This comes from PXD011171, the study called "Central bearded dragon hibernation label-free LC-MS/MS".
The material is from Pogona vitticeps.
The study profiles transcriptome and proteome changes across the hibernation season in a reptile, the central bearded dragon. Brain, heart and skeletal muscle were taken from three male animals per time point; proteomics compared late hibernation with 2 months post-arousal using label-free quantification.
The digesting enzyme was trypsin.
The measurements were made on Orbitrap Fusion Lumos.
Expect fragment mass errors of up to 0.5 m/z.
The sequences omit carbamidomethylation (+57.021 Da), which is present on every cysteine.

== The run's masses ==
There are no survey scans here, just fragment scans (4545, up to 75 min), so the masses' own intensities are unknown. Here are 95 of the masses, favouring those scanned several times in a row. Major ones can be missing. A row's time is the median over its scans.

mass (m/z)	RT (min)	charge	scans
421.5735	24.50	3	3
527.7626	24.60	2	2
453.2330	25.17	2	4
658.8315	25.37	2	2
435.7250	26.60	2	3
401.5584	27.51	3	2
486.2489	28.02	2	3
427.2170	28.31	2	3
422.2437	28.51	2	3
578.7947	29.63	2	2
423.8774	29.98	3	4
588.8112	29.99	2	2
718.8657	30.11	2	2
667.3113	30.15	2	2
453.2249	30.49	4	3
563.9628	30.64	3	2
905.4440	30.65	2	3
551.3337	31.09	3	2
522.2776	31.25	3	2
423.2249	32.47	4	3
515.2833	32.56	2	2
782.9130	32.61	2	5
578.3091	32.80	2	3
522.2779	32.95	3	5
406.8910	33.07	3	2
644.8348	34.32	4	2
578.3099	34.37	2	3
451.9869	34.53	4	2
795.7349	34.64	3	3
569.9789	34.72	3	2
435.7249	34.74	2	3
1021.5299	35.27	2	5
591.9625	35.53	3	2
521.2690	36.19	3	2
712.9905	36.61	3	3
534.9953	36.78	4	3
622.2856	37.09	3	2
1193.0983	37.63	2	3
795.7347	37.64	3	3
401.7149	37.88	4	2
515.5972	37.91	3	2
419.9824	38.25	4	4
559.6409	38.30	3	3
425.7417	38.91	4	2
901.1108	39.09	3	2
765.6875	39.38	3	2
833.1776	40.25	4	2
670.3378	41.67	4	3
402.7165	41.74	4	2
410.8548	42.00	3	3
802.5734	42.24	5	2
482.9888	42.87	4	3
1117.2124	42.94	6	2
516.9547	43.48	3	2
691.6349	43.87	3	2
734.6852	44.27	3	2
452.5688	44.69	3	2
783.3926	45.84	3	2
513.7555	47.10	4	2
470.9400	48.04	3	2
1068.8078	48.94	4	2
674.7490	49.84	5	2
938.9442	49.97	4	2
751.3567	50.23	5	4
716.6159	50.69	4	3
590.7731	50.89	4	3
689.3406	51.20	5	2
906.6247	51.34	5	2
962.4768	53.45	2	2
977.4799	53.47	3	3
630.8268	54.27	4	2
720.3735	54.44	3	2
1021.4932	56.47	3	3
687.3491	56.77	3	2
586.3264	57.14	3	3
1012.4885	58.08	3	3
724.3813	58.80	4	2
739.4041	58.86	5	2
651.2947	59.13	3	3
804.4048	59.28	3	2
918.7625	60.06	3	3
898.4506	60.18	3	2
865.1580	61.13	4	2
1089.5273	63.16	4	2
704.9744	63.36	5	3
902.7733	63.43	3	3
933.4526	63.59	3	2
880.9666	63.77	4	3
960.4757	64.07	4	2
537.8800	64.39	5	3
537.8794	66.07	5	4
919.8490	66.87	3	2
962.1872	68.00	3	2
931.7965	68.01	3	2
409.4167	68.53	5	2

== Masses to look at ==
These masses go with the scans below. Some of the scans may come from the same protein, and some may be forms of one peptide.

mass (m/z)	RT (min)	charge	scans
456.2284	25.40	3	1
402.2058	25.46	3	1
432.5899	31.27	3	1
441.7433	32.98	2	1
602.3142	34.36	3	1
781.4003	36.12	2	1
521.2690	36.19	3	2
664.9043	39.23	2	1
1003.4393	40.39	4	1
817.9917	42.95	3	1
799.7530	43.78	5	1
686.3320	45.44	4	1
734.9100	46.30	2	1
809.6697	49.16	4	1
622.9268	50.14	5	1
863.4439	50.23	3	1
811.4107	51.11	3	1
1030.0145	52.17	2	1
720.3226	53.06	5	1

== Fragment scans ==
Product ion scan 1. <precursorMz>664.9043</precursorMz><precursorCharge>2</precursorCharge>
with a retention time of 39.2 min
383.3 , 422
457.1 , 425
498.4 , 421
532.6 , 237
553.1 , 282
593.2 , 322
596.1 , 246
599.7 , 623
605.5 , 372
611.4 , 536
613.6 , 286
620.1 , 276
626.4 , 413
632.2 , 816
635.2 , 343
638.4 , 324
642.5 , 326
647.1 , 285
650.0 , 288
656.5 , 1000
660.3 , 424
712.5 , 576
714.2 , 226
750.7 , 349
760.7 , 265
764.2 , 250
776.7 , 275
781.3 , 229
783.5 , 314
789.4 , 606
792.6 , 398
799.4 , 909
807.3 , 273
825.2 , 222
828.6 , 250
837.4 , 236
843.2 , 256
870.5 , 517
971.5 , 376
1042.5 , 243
Plausible peptides:
1) ITSDRLLIKGGR | low
Protein: Dihydropyrimidinase-related protein 3 isoform X2 (DPYSL3, A0A6J0USN3), if the peptide is right
Annotated peaks:
y(8)^2 or b(8)^2 457.1
b(7)-H2O 781.3
b(7) 799.4

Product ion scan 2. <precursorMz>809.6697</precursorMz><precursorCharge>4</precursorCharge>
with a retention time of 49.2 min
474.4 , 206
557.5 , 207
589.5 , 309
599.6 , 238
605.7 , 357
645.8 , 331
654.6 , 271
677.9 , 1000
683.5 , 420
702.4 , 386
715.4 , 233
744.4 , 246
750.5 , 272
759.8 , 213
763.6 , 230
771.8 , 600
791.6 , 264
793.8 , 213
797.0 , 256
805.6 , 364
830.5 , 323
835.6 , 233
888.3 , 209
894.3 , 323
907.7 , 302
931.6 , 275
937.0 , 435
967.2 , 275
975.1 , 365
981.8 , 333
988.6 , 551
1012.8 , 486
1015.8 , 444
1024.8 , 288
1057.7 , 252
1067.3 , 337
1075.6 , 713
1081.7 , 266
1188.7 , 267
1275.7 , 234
Plausible peptides:
1) GSPTRQTPPVRNLHQSGFSLSGTQIDEGIR | fairly high
Protein: Dihydropyrimidinase-related protein 3 isoform X2 (DPYSL3, A0A6J0USN3)
Annotated peaks:
y(4) 474.4
b(15)^3 557.5
y(5) or b(11)^2 589.5
b(18)^3 654.6
b(19)^3 683.5
y(6) 702.4
b(14)^2 771.8
parent-H2O^4 805.6
y(7) 830.5
b(15)^2 835.6
b(17)^2 907.7
y(8) 931.6
y(9) 988.6
b(19)^2 1024.8
y(10)-H2O 1057.7
y(10) 1075.6
y(11) 1188.7
y(12) 1275.7

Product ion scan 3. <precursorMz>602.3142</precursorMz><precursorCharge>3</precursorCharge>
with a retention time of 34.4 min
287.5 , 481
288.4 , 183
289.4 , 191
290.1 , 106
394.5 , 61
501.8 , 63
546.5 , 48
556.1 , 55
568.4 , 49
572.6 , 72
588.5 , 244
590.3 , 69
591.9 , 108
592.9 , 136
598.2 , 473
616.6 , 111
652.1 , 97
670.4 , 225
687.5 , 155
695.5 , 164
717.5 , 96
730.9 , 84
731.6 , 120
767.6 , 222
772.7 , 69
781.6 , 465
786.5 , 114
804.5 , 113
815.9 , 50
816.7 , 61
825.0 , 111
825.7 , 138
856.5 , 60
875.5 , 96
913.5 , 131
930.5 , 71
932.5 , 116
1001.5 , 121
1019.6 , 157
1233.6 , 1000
Plausible peptides:
1) SRTASLTSAGSVDGSRPR | high
Protein: Protein NDRG4 isoform X1 (NDRG4, A0ABM5EU35)
Annotated peaks:
y(13)^2 652.1
y(6)-NH3 670.4
y(6) 687.5
y(14)^2 695.5
b(7) 717.5
y(15)^2 730.9
b(16)^2 767.6
y(16)-H2O^2 772.7
y(16)^2 781.6
y(7) 786.5
b(8) 804.5
b(17)^2 815.9
y(8)-NH3 856.5
b(9) 875.5
y(9)-NH3 913.5
y(9) 930.5
b(10) 932.5
y(10) 1001.5
b(11) 1019.6
b(13) 1233.6

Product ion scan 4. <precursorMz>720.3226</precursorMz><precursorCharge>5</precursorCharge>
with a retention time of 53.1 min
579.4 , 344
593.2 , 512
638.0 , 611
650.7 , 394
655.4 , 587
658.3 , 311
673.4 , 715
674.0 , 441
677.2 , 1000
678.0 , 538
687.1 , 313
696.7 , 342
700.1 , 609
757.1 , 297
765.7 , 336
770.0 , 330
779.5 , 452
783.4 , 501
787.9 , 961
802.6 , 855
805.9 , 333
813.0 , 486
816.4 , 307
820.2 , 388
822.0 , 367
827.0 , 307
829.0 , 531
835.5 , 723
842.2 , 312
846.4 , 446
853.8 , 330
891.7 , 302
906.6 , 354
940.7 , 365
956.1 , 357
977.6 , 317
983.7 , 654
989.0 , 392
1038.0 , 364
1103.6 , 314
Plausible peptides:
1) NNEHYECTHYPSHLEYMKAPDAMEKAVYLG | fairly high
Protein: Catechol O-methyltransferase (COMT, A0A6J0UPE0)
Annotated peaks:
b(5) 658.3
y(7) 779.5
b(16)^2 1038.0
b(17)^2 1103.6

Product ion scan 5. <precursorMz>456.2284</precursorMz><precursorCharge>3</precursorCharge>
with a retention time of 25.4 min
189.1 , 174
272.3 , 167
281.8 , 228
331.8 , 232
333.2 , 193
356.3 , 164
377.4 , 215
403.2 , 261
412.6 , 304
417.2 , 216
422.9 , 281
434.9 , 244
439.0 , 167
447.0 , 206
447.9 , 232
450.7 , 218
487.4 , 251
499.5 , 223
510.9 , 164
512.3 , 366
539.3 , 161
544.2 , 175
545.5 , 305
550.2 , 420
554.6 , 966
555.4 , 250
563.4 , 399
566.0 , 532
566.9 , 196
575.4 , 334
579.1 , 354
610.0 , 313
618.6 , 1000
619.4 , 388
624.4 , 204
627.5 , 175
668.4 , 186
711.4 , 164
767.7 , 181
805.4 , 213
Plausible peptides:
1) IQQEDEHSKPR | high
Protein: Intersectin-1 isoform X1 (ITSN1, A0A6J0TXV1)
Annotated peaks:
y(2) 272.3
y(6)^2 377.4
y(7)^2 434.9
y(4) 487.4
y(8)^2 499.5
b(9)-H2O^2 539.3
y(9)^2 563.4
y(5) 624.4
y(10)^2 627.5

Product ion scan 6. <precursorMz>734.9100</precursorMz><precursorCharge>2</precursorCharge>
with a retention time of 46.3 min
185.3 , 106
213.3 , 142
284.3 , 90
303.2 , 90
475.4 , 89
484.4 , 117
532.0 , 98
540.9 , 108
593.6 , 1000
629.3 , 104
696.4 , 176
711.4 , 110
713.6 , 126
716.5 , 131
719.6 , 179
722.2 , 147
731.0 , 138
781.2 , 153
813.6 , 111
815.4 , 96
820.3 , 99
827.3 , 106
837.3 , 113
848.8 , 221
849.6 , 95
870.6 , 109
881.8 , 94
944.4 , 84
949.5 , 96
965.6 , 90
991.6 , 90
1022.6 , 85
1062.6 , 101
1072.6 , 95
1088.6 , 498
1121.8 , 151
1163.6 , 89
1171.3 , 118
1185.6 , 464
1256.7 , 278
Plausible peptides:
1) IVAPPGGRSNITSLS | high
Protein: Dihydropyrimidinase-related protein 3 isoform X2 (DPYSL3, A0A6J0USN3)
Annotated peaks:
a(2) 185.3
b(2) 213.3
b(3) 284.3
b(10)^2 475.4
b(11)^2 532.0
y(12)^2 593.6
y(13)^2 629.3
b(10) 949.5
y(10) 991.6
b(11) 1062.6
y(11) 1088.6
b(12) 1163.6
y(12) 1185.6
y(13) 1256.7

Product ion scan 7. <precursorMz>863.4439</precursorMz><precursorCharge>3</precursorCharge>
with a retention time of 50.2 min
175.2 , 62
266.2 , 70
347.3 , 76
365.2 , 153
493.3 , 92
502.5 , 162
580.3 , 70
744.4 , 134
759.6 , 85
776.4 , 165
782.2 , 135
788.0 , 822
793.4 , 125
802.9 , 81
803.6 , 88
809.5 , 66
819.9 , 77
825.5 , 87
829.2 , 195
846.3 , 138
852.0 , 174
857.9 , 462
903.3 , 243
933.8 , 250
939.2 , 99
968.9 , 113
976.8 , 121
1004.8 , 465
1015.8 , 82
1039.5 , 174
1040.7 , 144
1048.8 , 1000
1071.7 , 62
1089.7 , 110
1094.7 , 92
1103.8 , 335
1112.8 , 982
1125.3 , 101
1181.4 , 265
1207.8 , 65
Plausible peptides:
1) NLHQSGFSLSGTQIDEGIRSASKR | fairly high
Protein: Dihydropyrimidinase-related protein 3 isoform X2 (DPYSL3, A0A6J0USN3)
Annotated peaks:
y(1) 175.2
b(3)-H2O 347.3
b(3) 365.2
b(4) 493.3
y(9)^2 502.5
b(5) 580.3
y(14)^2 759.6
y(22)^3 788.0
b(15)^2 793.4
y(15)^2 802.9
y(23)^3 825.5
y(17)^2 903.3
y(18)^2 976.8
y(19)^2 1004.8
y(20)^2 1048.8
b(10) 1071.7
y(21)-H2O^2 1103.8
y(21)^2 1112.8
y(22)^2 1181.4
b(23)^2 1207.8

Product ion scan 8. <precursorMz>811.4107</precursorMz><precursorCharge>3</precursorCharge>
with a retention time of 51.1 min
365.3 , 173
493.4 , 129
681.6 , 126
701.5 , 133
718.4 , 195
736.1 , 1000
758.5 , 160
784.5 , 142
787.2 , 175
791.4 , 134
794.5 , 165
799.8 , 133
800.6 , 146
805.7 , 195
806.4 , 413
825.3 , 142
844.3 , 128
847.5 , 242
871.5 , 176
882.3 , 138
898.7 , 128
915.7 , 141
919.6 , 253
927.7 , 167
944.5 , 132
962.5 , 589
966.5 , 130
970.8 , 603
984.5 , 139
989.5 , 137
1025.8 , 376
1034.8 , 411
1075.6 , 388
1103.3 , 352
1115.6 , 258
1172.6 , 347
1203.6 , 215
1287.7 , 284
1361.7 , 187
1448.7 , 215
Relative to scan 7, the neutral mass is about 156.10 Da lighter. The peaks in common include that scan's b(3) and b(4). Shifted by that mass, divided by the ion's charge: that scan's y(14)^2 to 681.6 (y(13)^2 here), y(17)^2 to 825.3 (y(16)^2 here), y(18)^2 to 898.7 (y(17)^2 here), y(20)^2 to 970.8 (y(19)^2 here), y(21)^2 to 1034.8 (y(20)^2 here).
Plausible peptides:
1) NLHQSGFSLSGTQIDEGIRSASK | high
Protein: Dihydropyrimidinase-related protein 3 isoform X2 (DPYSL3, A0A6J0USN3)
Annotated peaks:
b(3) 365.3
b(4) 493.4
y(13)^2 681.6
y(7) 718.4
b(14)^2 736.1
b(15)-H2O^2 or b(7) 784.5
parent-H2O^3 805.7
y(16)^2 825.3
y(8) 847.5
b(8) 871.5
y(17)^2 898.7
y(9)-H2O 944.5
y(9) 962.5
b(9)-H2O 966.5
y(19)^2 970.8
b(9) 984.5
y(20)^2 1034.8
y(10) 1075.6
y(21)^2 1103.3
y(11) 1203.6
y(12)-NH3 1287.7
y(13) 1361.7
y(14) 1448.7

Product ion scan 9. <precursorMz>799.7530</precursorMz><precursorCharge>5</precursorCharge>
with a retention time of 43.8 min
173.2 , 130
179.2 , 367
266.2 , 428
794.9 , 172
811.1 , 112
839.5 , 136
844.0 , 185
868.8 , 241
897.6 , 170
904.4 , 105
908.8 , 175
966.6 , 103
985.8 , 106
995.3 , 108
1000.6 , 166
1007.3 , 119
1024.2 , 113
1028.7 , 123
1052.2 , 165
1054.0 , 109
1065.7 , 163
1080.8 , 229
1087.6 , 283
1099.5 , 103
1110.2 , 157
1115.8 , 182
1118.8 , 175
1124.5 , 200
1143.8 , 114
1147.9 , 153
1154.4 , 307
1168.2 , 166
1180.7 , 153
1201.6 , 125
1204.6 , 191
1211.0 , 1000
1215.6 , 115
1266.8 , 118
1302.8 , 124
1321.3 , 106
Plausible peptides:
1) TASLTSAGSVDGSRPRACTHSESSEAMGQVNHTMEVSC | fairly high
Protein: Protein NDRG4 isoform X1 (NDRG4, A0ABM5EU35)
Annotated peaks:
b(2) 173.2
y(1) 179.2
y(2) 266.2
b(26)^3 868.8
b(20)^2 1007.3
b(33)^3 1124.5
b(34)^3 1168.2
y(10) 1204.6
b(35)^3 1211.0
b(25)^2 1266.8

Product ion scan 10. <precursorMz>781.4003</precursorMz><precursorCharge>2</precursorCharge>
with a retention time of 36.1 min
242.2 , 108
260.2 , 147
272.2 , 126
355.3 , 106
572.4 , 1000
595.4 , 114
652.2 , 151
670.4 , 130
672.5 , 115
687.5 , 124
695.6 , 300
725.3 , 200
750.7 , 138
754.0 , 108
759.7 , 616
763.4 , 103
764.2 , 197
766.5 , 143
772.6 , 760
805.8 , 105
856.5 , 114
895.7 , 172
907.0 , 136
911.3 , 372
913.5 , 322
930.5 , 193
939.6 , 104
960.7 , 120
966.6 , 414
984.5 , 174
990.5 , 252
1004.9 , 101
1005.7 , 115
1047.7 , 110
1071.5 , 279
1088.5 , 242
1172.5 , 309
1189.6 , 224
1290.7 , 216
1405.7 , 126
Relative to scan 3, the neutral mass is about 243.13 Da lighter. Shared peaks include scan 3's y(6), y(9), y(13)^2 and y(14)^2. Moved by the same mass: that scan's b(13) to 990.5 (b(11) here).
Plausible peptides:
1) TASLTSAGSVDGSRPR | high
Protein: Protein NDRG4 isoform X1 (NDRG4, A0ABM5EU35)
Annotated peaks:
b(3)-H2O 242.2
b(3) 260.2
y(2) 272.2
b(4)-H2O 355.3
y(5) 572.4
y(12)^2 595.4
y(13)^2 652.2
y(6)-NH3 670.4
y(6) 687.5
y(14)^2 695.6
parent-H2O^2 772.6
y(8)-NH3 856.5
y(9)-NH3 913.5
y(9) 930.5
y(10)-NH3 984.5
b(11) 990.5
y(11)-NH3 1071.5
y(11) 1088.5
y(12) 1189.6
b(14) 1290.7

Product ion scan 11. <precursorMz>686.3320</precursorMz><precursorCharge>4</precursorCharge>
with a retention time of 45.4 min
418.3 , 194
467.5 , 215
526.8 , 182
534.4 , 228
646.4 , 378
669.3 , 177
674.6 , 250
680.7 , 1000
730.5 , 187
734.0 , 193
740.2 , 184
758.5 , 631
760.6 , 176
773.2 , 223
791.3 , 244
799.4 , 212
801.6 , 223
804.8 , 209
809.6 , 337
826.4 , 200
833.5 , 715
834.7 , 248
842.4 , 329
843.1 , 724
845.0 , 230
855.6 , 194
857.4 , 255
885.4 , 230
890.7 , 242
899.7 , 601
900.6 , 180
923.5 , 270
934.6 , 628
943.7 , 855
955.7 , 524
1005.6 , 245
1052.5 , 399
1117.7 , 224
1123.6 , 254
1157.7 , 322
Plausible peptides:
1) YKTSYDVSDSGQLEHVHRPDPIQA | fairly high
Protein: ATP-dependent 6-phosphofructokinase (PFKP, A0ABM5GMZ8)
Annotated peaks:
y(8)^2 467.5
b(6)-H2O 740.2
b(6) 758.5
y(15)^2 842.4
b(7) 857.4
b(23)^3 885.4
y(16)^2 899.7
y(17)^2 943.7

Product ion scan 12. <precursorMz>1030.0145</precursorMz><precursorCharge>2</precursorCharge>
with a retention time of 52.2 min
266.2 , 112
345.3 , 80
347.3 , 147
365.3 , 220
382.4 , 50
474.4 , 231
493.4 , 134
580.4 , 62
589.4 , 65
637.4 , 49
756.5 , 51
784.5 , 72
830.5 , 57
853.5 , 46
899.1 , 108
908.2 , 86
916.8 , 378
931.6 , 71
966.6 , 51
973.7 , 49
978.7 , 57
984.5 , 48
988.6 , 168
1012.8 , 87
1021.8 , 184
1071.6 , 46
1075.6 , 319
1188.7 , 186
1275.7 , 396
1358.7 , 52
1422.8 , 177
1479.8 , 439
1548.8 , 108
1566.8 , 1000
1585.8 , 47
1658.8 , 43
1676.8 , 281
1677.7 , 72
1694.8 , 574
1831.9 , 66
Against scan 8, the neutral mass is about 373.20 Da lighter. Shared peaks include that scan's b(3), b(4) and b(9). Moved by the same mass: that scan's y(7) to 345.3 (y(3) here), y(8) to 474.4 (y(4) here), y(9) to 589.4 (y(5) here), y(11) to 830.5 (y(7) here), y(13) to 988.6 (y(9) here).
Plausible peptides:
1) NLHQSGFSLSGTQIDEGIR | high
Protein: Dihydropyrimidinase-related protein 3 isoform X2 (DPYSL3, A0A6J0USN3)
Annotated peaks:
y(3) 345.3
b(3)-H2O 347.3
b(3) 365.3
y(4) 474.4
b(4) 493.4
b(5) 580.4
y(5) 589.4
b(6) 637.4
a(7) 756.5
b(7) 784.5
y(7) 830.5
b(8)-H2O 853.5
y(17)^2 916.8
y(8) 931.6
b(9)-H2O 966.6
b(9) 984.5
y(9) 988.6
parent-NH3^2 1021.8
b(10) 1071.6
y(10) 1075.6
y(11) 1188.7
y(12) 1275.7
y(13) 1422.8
y(14) 1479.8
y(15)-H2O 1548.8
y(15) 1566.8
b(15) 1585.8
y(16) 1694.8
y(17) 1831.9

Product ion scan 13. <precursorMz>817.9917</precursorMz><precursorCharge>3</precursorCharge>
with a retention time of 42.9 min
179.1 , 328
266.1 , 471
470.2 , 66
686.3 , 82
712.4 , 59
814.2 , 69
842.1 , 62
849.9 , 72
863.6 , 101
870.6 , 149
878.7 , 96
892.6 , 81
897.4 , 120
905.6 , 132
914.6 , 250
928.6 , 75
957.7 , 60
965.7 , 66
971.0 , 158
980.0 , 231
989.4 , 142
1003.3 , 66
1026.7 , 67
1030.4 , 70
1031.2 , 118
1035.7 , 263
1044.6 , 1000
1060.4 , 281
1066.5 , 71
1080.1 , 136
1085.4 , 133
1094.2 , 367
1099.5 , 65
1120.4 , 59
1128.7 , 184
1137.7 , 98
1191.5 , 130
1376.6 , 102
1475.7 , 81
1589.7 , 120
Plausible peptides:
1) ACTHSESSEAMGQVNHTMEVSC | high
Protein: Protein NDRG4 isoform X1 (NDRG4, A0ABM5EU35)
Annotated peaks:
y(1) 179.1
y(2) 266.1
b(4) 470.2
b(6) 686.3
b(17)-H2O^2 905.6
b(17)^2 914.6
b(18)-H2O^2 971.0
b(18)^2 980.0
b(9) 989.4
b(19)-H2O^2 1035.7
b(19)^2 1044.6
b(10) 1060.4
b(20)-NH3^2 or b(20)-H2O^2 1085.4
b(20)^2 1094.2
b(21)-H2O^2 1128.7
b(21)^2 1137.7
b(11) 1191.5
b(13) 1376.6
b(14) 1475.7
b(15) 1589.7

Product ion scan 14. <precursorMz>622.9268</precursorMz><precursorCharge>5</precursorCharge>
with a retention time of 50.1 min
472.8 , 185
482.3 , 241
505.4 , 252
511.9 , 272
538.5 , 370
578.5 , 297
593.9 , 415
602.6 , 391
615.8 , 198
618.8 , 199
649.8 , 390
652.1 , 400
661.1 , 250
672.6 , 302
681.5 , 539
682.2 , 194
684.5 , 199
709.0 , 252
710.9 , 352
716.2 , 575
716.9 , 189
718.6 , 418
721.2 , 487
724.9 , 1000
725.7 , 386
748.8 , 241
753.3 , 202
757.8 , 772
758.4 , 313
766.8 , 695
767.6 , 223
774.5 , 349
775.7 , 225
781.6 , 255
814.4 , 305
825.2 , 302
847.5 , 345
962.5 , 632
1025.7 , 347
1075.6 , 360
Against scan 8, the neutral mass is about 678.39 Da heavier. Shared peaks include scan 8's y(7), y(8), y(9), y(10) and y(16)^2.
Plausible peptides:
1) QTPPVRNLHQSGFSLSGTQIDEGIRSASK | fairly high
Protein: Dihydropyrimidinase-related protein 3 isoform X2 (DPYSL3, A0A6J0USN3)
Annotated peaks:
b(5)-H2O 505.4
y(10)^2 538.5
y(7) 718.6
y(14)^2 724.9
y(15)^2 781.6
y(16)^2 825.2
y(8) 847.5
y(9) 962.5
y(10) 1075.6

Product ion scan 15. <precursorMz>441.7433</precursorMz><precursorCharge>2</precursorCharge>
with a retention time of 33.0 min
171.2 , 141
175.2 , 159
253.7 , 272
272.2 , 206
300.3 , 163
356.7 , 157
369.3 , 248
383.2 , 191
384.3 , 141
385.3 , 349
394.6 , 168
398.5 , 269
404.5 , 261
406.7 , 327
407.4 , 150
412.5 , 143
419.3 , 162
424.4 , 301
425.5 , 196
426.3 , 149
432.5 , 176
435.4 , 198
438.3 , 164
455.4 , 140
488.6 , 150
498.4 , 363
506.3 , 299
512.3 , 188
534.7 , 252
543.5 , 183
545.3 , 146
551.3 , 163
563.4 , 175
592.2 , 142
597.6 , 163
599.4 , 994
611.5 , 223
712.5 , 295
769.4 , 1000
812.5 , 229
Plausible peptides:
1) IGITEGHR | fairly high
Protein: ATP-dependent 6-phosphofructokinase (PFKP, A0ABM5GMZ8)
Annotated peaks:
b(2) 171.2
y(1) 175.2
y(5)^2 300.3
y(3) 369.3
b(4) 385.3
y(4) 498.4
y(5) 599.4
y(6) 712.5
y(7) 769.4

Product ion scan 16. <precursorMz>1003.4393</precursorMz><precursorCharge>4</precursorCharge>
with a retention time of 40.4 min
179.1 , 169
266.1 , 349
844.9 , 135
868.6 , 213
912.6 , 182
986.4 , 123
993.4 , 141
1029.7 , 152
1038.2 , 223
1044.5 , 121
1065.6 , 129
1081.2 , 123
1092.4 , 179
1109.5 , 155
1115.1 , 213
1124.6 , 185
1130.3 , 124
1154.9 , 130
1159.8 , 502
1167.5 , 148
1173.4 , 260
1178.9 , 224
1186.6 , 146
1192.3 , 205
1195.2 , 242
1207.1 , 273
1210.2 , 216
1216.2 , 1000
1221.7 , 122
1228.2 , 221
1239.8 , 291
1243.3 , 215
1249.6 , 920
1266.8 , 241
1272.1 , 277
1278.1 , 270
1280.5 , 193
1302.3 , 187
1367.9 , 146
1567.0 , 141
Against scan 9, this peptide measures about 16.00 Da heavier. The peaks in common include that scan's b(25)^2, b(26)^3, y(1) and y(2). Shifted by that mass, divided by the ion's charge: scan 9's b(34)^3 to 1173.4, b(35)^3 to 1216.2.
Plausible peptides:
1) TASLTSAGSVDGSRPRACTHSESSEAMGQVNHTM[Oxidation]EVSC | medium
2) TASLTSAGSVDGSRPRACTHSESSEAM[Oxidation]GQVNHTMEVSC | very low
The fragments leave the site open.
Protein: Protein NDRG4 isoform X1 (NDRG4, A0ABM5EU35)
Annotated peaks, assuming the first:
y(1) 179.1
y(2) 266.1
b(25)^3 844.9
b(26)^3 868.6
y(8) 993.4
y(9) 1092.4
b(22)^2 1115.1
b(34)^3 1173.4
b(35)^3 1216.2
b(36)^3 1249.6
b(25)^2 1266.8
y(36)^3 1280.5
b(26)^2 1302.3
b(27)^2 1367.9
b(31)^2 1567.0

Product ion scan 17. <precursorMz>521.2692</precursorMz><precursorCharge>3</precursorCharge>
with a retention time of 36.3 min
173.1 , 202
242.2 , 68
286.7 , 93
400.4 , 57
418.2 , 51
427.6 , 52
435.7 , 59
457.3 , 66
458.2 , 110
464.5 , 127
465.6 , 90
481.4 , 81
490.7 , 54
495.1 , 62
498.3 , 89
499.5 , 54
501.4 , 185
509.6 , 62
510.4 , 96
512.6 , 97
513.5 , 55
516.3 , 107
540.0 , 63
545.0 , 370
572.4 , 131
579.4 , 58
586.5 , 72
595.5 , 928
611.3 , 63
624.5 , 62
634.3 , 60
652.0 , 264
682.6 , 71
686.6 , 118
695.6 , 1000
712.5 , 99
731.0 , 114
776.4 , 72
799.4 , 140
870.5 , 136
Same neutral mass as scan 10, in a different charge state and at about the same time. Recurring here: scan 10's y(5), y(12)^2, y(13)^2 and y(14)^2.
Plausible peptides:
1) TASLTSAGSVDGSRPR | high
Protein: Protein NDRG4 isoform X1 (NDRG4, A0ABM5EU35)
Annotated peaks:
b(2) 173.1
b(3)-H2O 242.2
y(5)^2 286.7
y(4)-NH3 498.3
y(10)^2 501.4
y(11)^2 545.0
y(5) 572.4
y(12)^2 595.5
y(13)^2 652.0
y(14)-H2O^2 686.6
y(14)^2 695.6
y(15)^2 731.0
b(9) 776.4

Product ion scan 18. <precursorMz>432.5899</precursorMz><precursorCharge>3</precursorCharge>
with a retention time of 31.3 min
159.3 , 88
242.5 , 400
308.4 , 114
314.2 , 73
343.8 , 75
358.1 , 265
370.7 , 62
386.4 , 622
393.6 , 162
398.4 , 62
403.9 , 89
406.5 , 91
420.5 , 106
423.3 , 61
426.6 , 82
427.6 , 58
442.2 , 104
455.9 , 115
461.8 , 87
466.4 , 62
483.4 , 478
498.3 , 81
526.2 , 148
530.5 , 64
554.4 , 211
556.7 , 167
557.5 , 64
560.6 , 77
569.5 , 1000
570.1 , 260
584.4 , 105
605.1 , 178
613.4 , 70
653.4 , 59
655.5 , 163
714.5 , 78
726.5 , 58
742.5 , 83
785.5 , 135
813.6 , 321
Plausible peptides:
1) SASKRIVAPPGGR | high
Protein: Dihydropyrimidinase-related protein 3 isoform X2 (DPYSL3, A0A6J0USN3)
Annotated peaks:
b(2) 159.3
y(5)^2 or b(7)-H2O^3 242.5
y(9)^3 308.4
y(4) 386.4
b(8)-H2O^2 398.4
y(12)^3 403.9
b(9)^2 455.9
y(9)^2 461.8
y(5)-NH3 466.4
y(5) 483.4
y(10)^2 526.2
b(5) 530.5
y(6) 554.4
y(11)^2 569.5
y(12)^2 605.1
y(7) 653.4
b(7) 742.5
b(8) 813.6

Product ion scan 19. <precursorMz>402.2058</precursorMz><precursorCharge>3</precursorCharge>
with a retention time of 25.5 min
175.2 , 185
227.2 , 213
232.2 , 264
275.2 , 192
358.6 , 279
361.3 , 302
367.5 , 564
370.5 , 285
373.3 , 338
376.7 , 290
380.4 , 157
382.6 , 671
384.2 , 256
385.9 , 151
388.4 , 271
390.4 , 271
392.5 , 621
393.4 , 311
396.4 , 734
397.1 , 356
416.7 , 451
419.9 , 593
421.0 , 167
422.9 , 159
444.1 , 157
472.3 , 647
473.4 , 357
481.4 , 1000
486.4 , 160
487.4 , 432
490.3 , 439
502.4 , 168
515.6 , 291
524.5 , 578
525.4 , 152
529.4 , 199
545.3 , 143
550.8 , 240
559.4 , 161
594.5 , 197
Plausible peptides:
1) SREVSREEGR | high
Protein: GTP-binding protein REM 2 (REM2, A0A6J0V1D5)
Annotated peaks:
y(1) 175.2
b(2)-NH3 227.2
y(2) 232.2
y(3) 361.3
y(6)^2 367.5
b(3) 373.3
parent-H2O^3 396.4
y(7)^2 416.7
b(7)^2 422.9
b(4) 472.3
y(8)^2 481.4
b(8)^2 487.4
y(4) 490.3
b(5) or y(9)^2 559.4

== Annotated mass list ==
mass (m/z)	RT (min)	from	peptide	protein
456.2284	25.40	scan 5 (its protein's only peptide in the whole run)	IQQEDEHSKPR	ITSN1 (rests on one peptide)
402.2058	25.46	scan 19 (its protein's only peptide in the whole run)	SREVSREEGR	REM2 (rests on one peptide)
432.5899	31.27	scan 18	SASKRIVAPPGGR	DPYSL3
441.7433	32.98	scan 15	IGITEGHR	PFKP
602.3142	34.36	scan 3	SRTASLTSAGSVDGSRPR	NDRG4
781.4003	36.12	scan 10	TASLTSAGSVDGSRPR	NDRG4
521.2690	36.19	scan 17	TASLTSAGSVDGSRPR	NDRG4
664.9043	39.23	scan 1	ITSDRLLIKGGR (uncertain)	DPYSL3, if the peptide is right
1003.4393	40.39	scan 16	TASLTSAGSVDGSRPRACTHSESSEAMGQVNHTM[Oxidation]EVSC (site uncertain)	NDRG4
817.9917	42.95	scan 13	ACTHSESSEAMGQVNHTMEVSC	NDRG4
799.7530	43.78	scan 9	TASLTSAGSVDGSRPRACTHSESSEAMGQVNHTMEVSC	NDRG4
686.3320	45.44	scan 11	YKTSYDVSDSGQLEHVHRPDPIQA	PFKP
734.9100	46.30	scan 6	IVAPPGGRSNITSLS	DPYSL3
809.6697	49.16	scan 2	GSPTRQTPPVRNLHQSGFSLSGTQIDEGIR	DPYSL3
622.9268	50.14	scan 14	QTPPVRNLHQSGFSLSGTQIDEGIRSASK	DPYSL3
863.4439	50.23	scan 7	NLHQSGFSLSGTQIDEGIRSASKR	DPYSL3
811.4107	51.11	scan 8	NLHQSGFSLSGTQIDEGIRSASK	DPYSL3
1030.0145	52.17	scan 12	NLHQSGFSLSGTQIDEGIR	DPYSL3
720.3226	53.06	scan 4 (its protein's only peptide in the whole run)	NNEHYECTHYPSHLEYMKAPDAMEKAVYLG	COMT (rests on one peptide)

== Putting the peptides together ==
- Scans 2, 6, 7, 8, 12, 14 and 18: 7 peptides of Dihydropyrimidinase-related protein 3 isoform X2 (DPYSL3, A0A6J0USN3). These scans cover residues 523-572 of its 572 residues. Scan 1 may belong here too.
- Scans 3, 9, 10, 13, 16 and 17: 4 peptides of Protein NDRG4 isoform X1 (NDRG4, A0ABM5EU35). These scans cover residues 364-403 of its 403 residues.
- Scans 11 and 15: 2 peptides of ATP-dependent 6-phosphofructokinase (PFKP, A0ABM5GMZ8). These scans cover residues 425-432 and 806-829 of its 829 residues.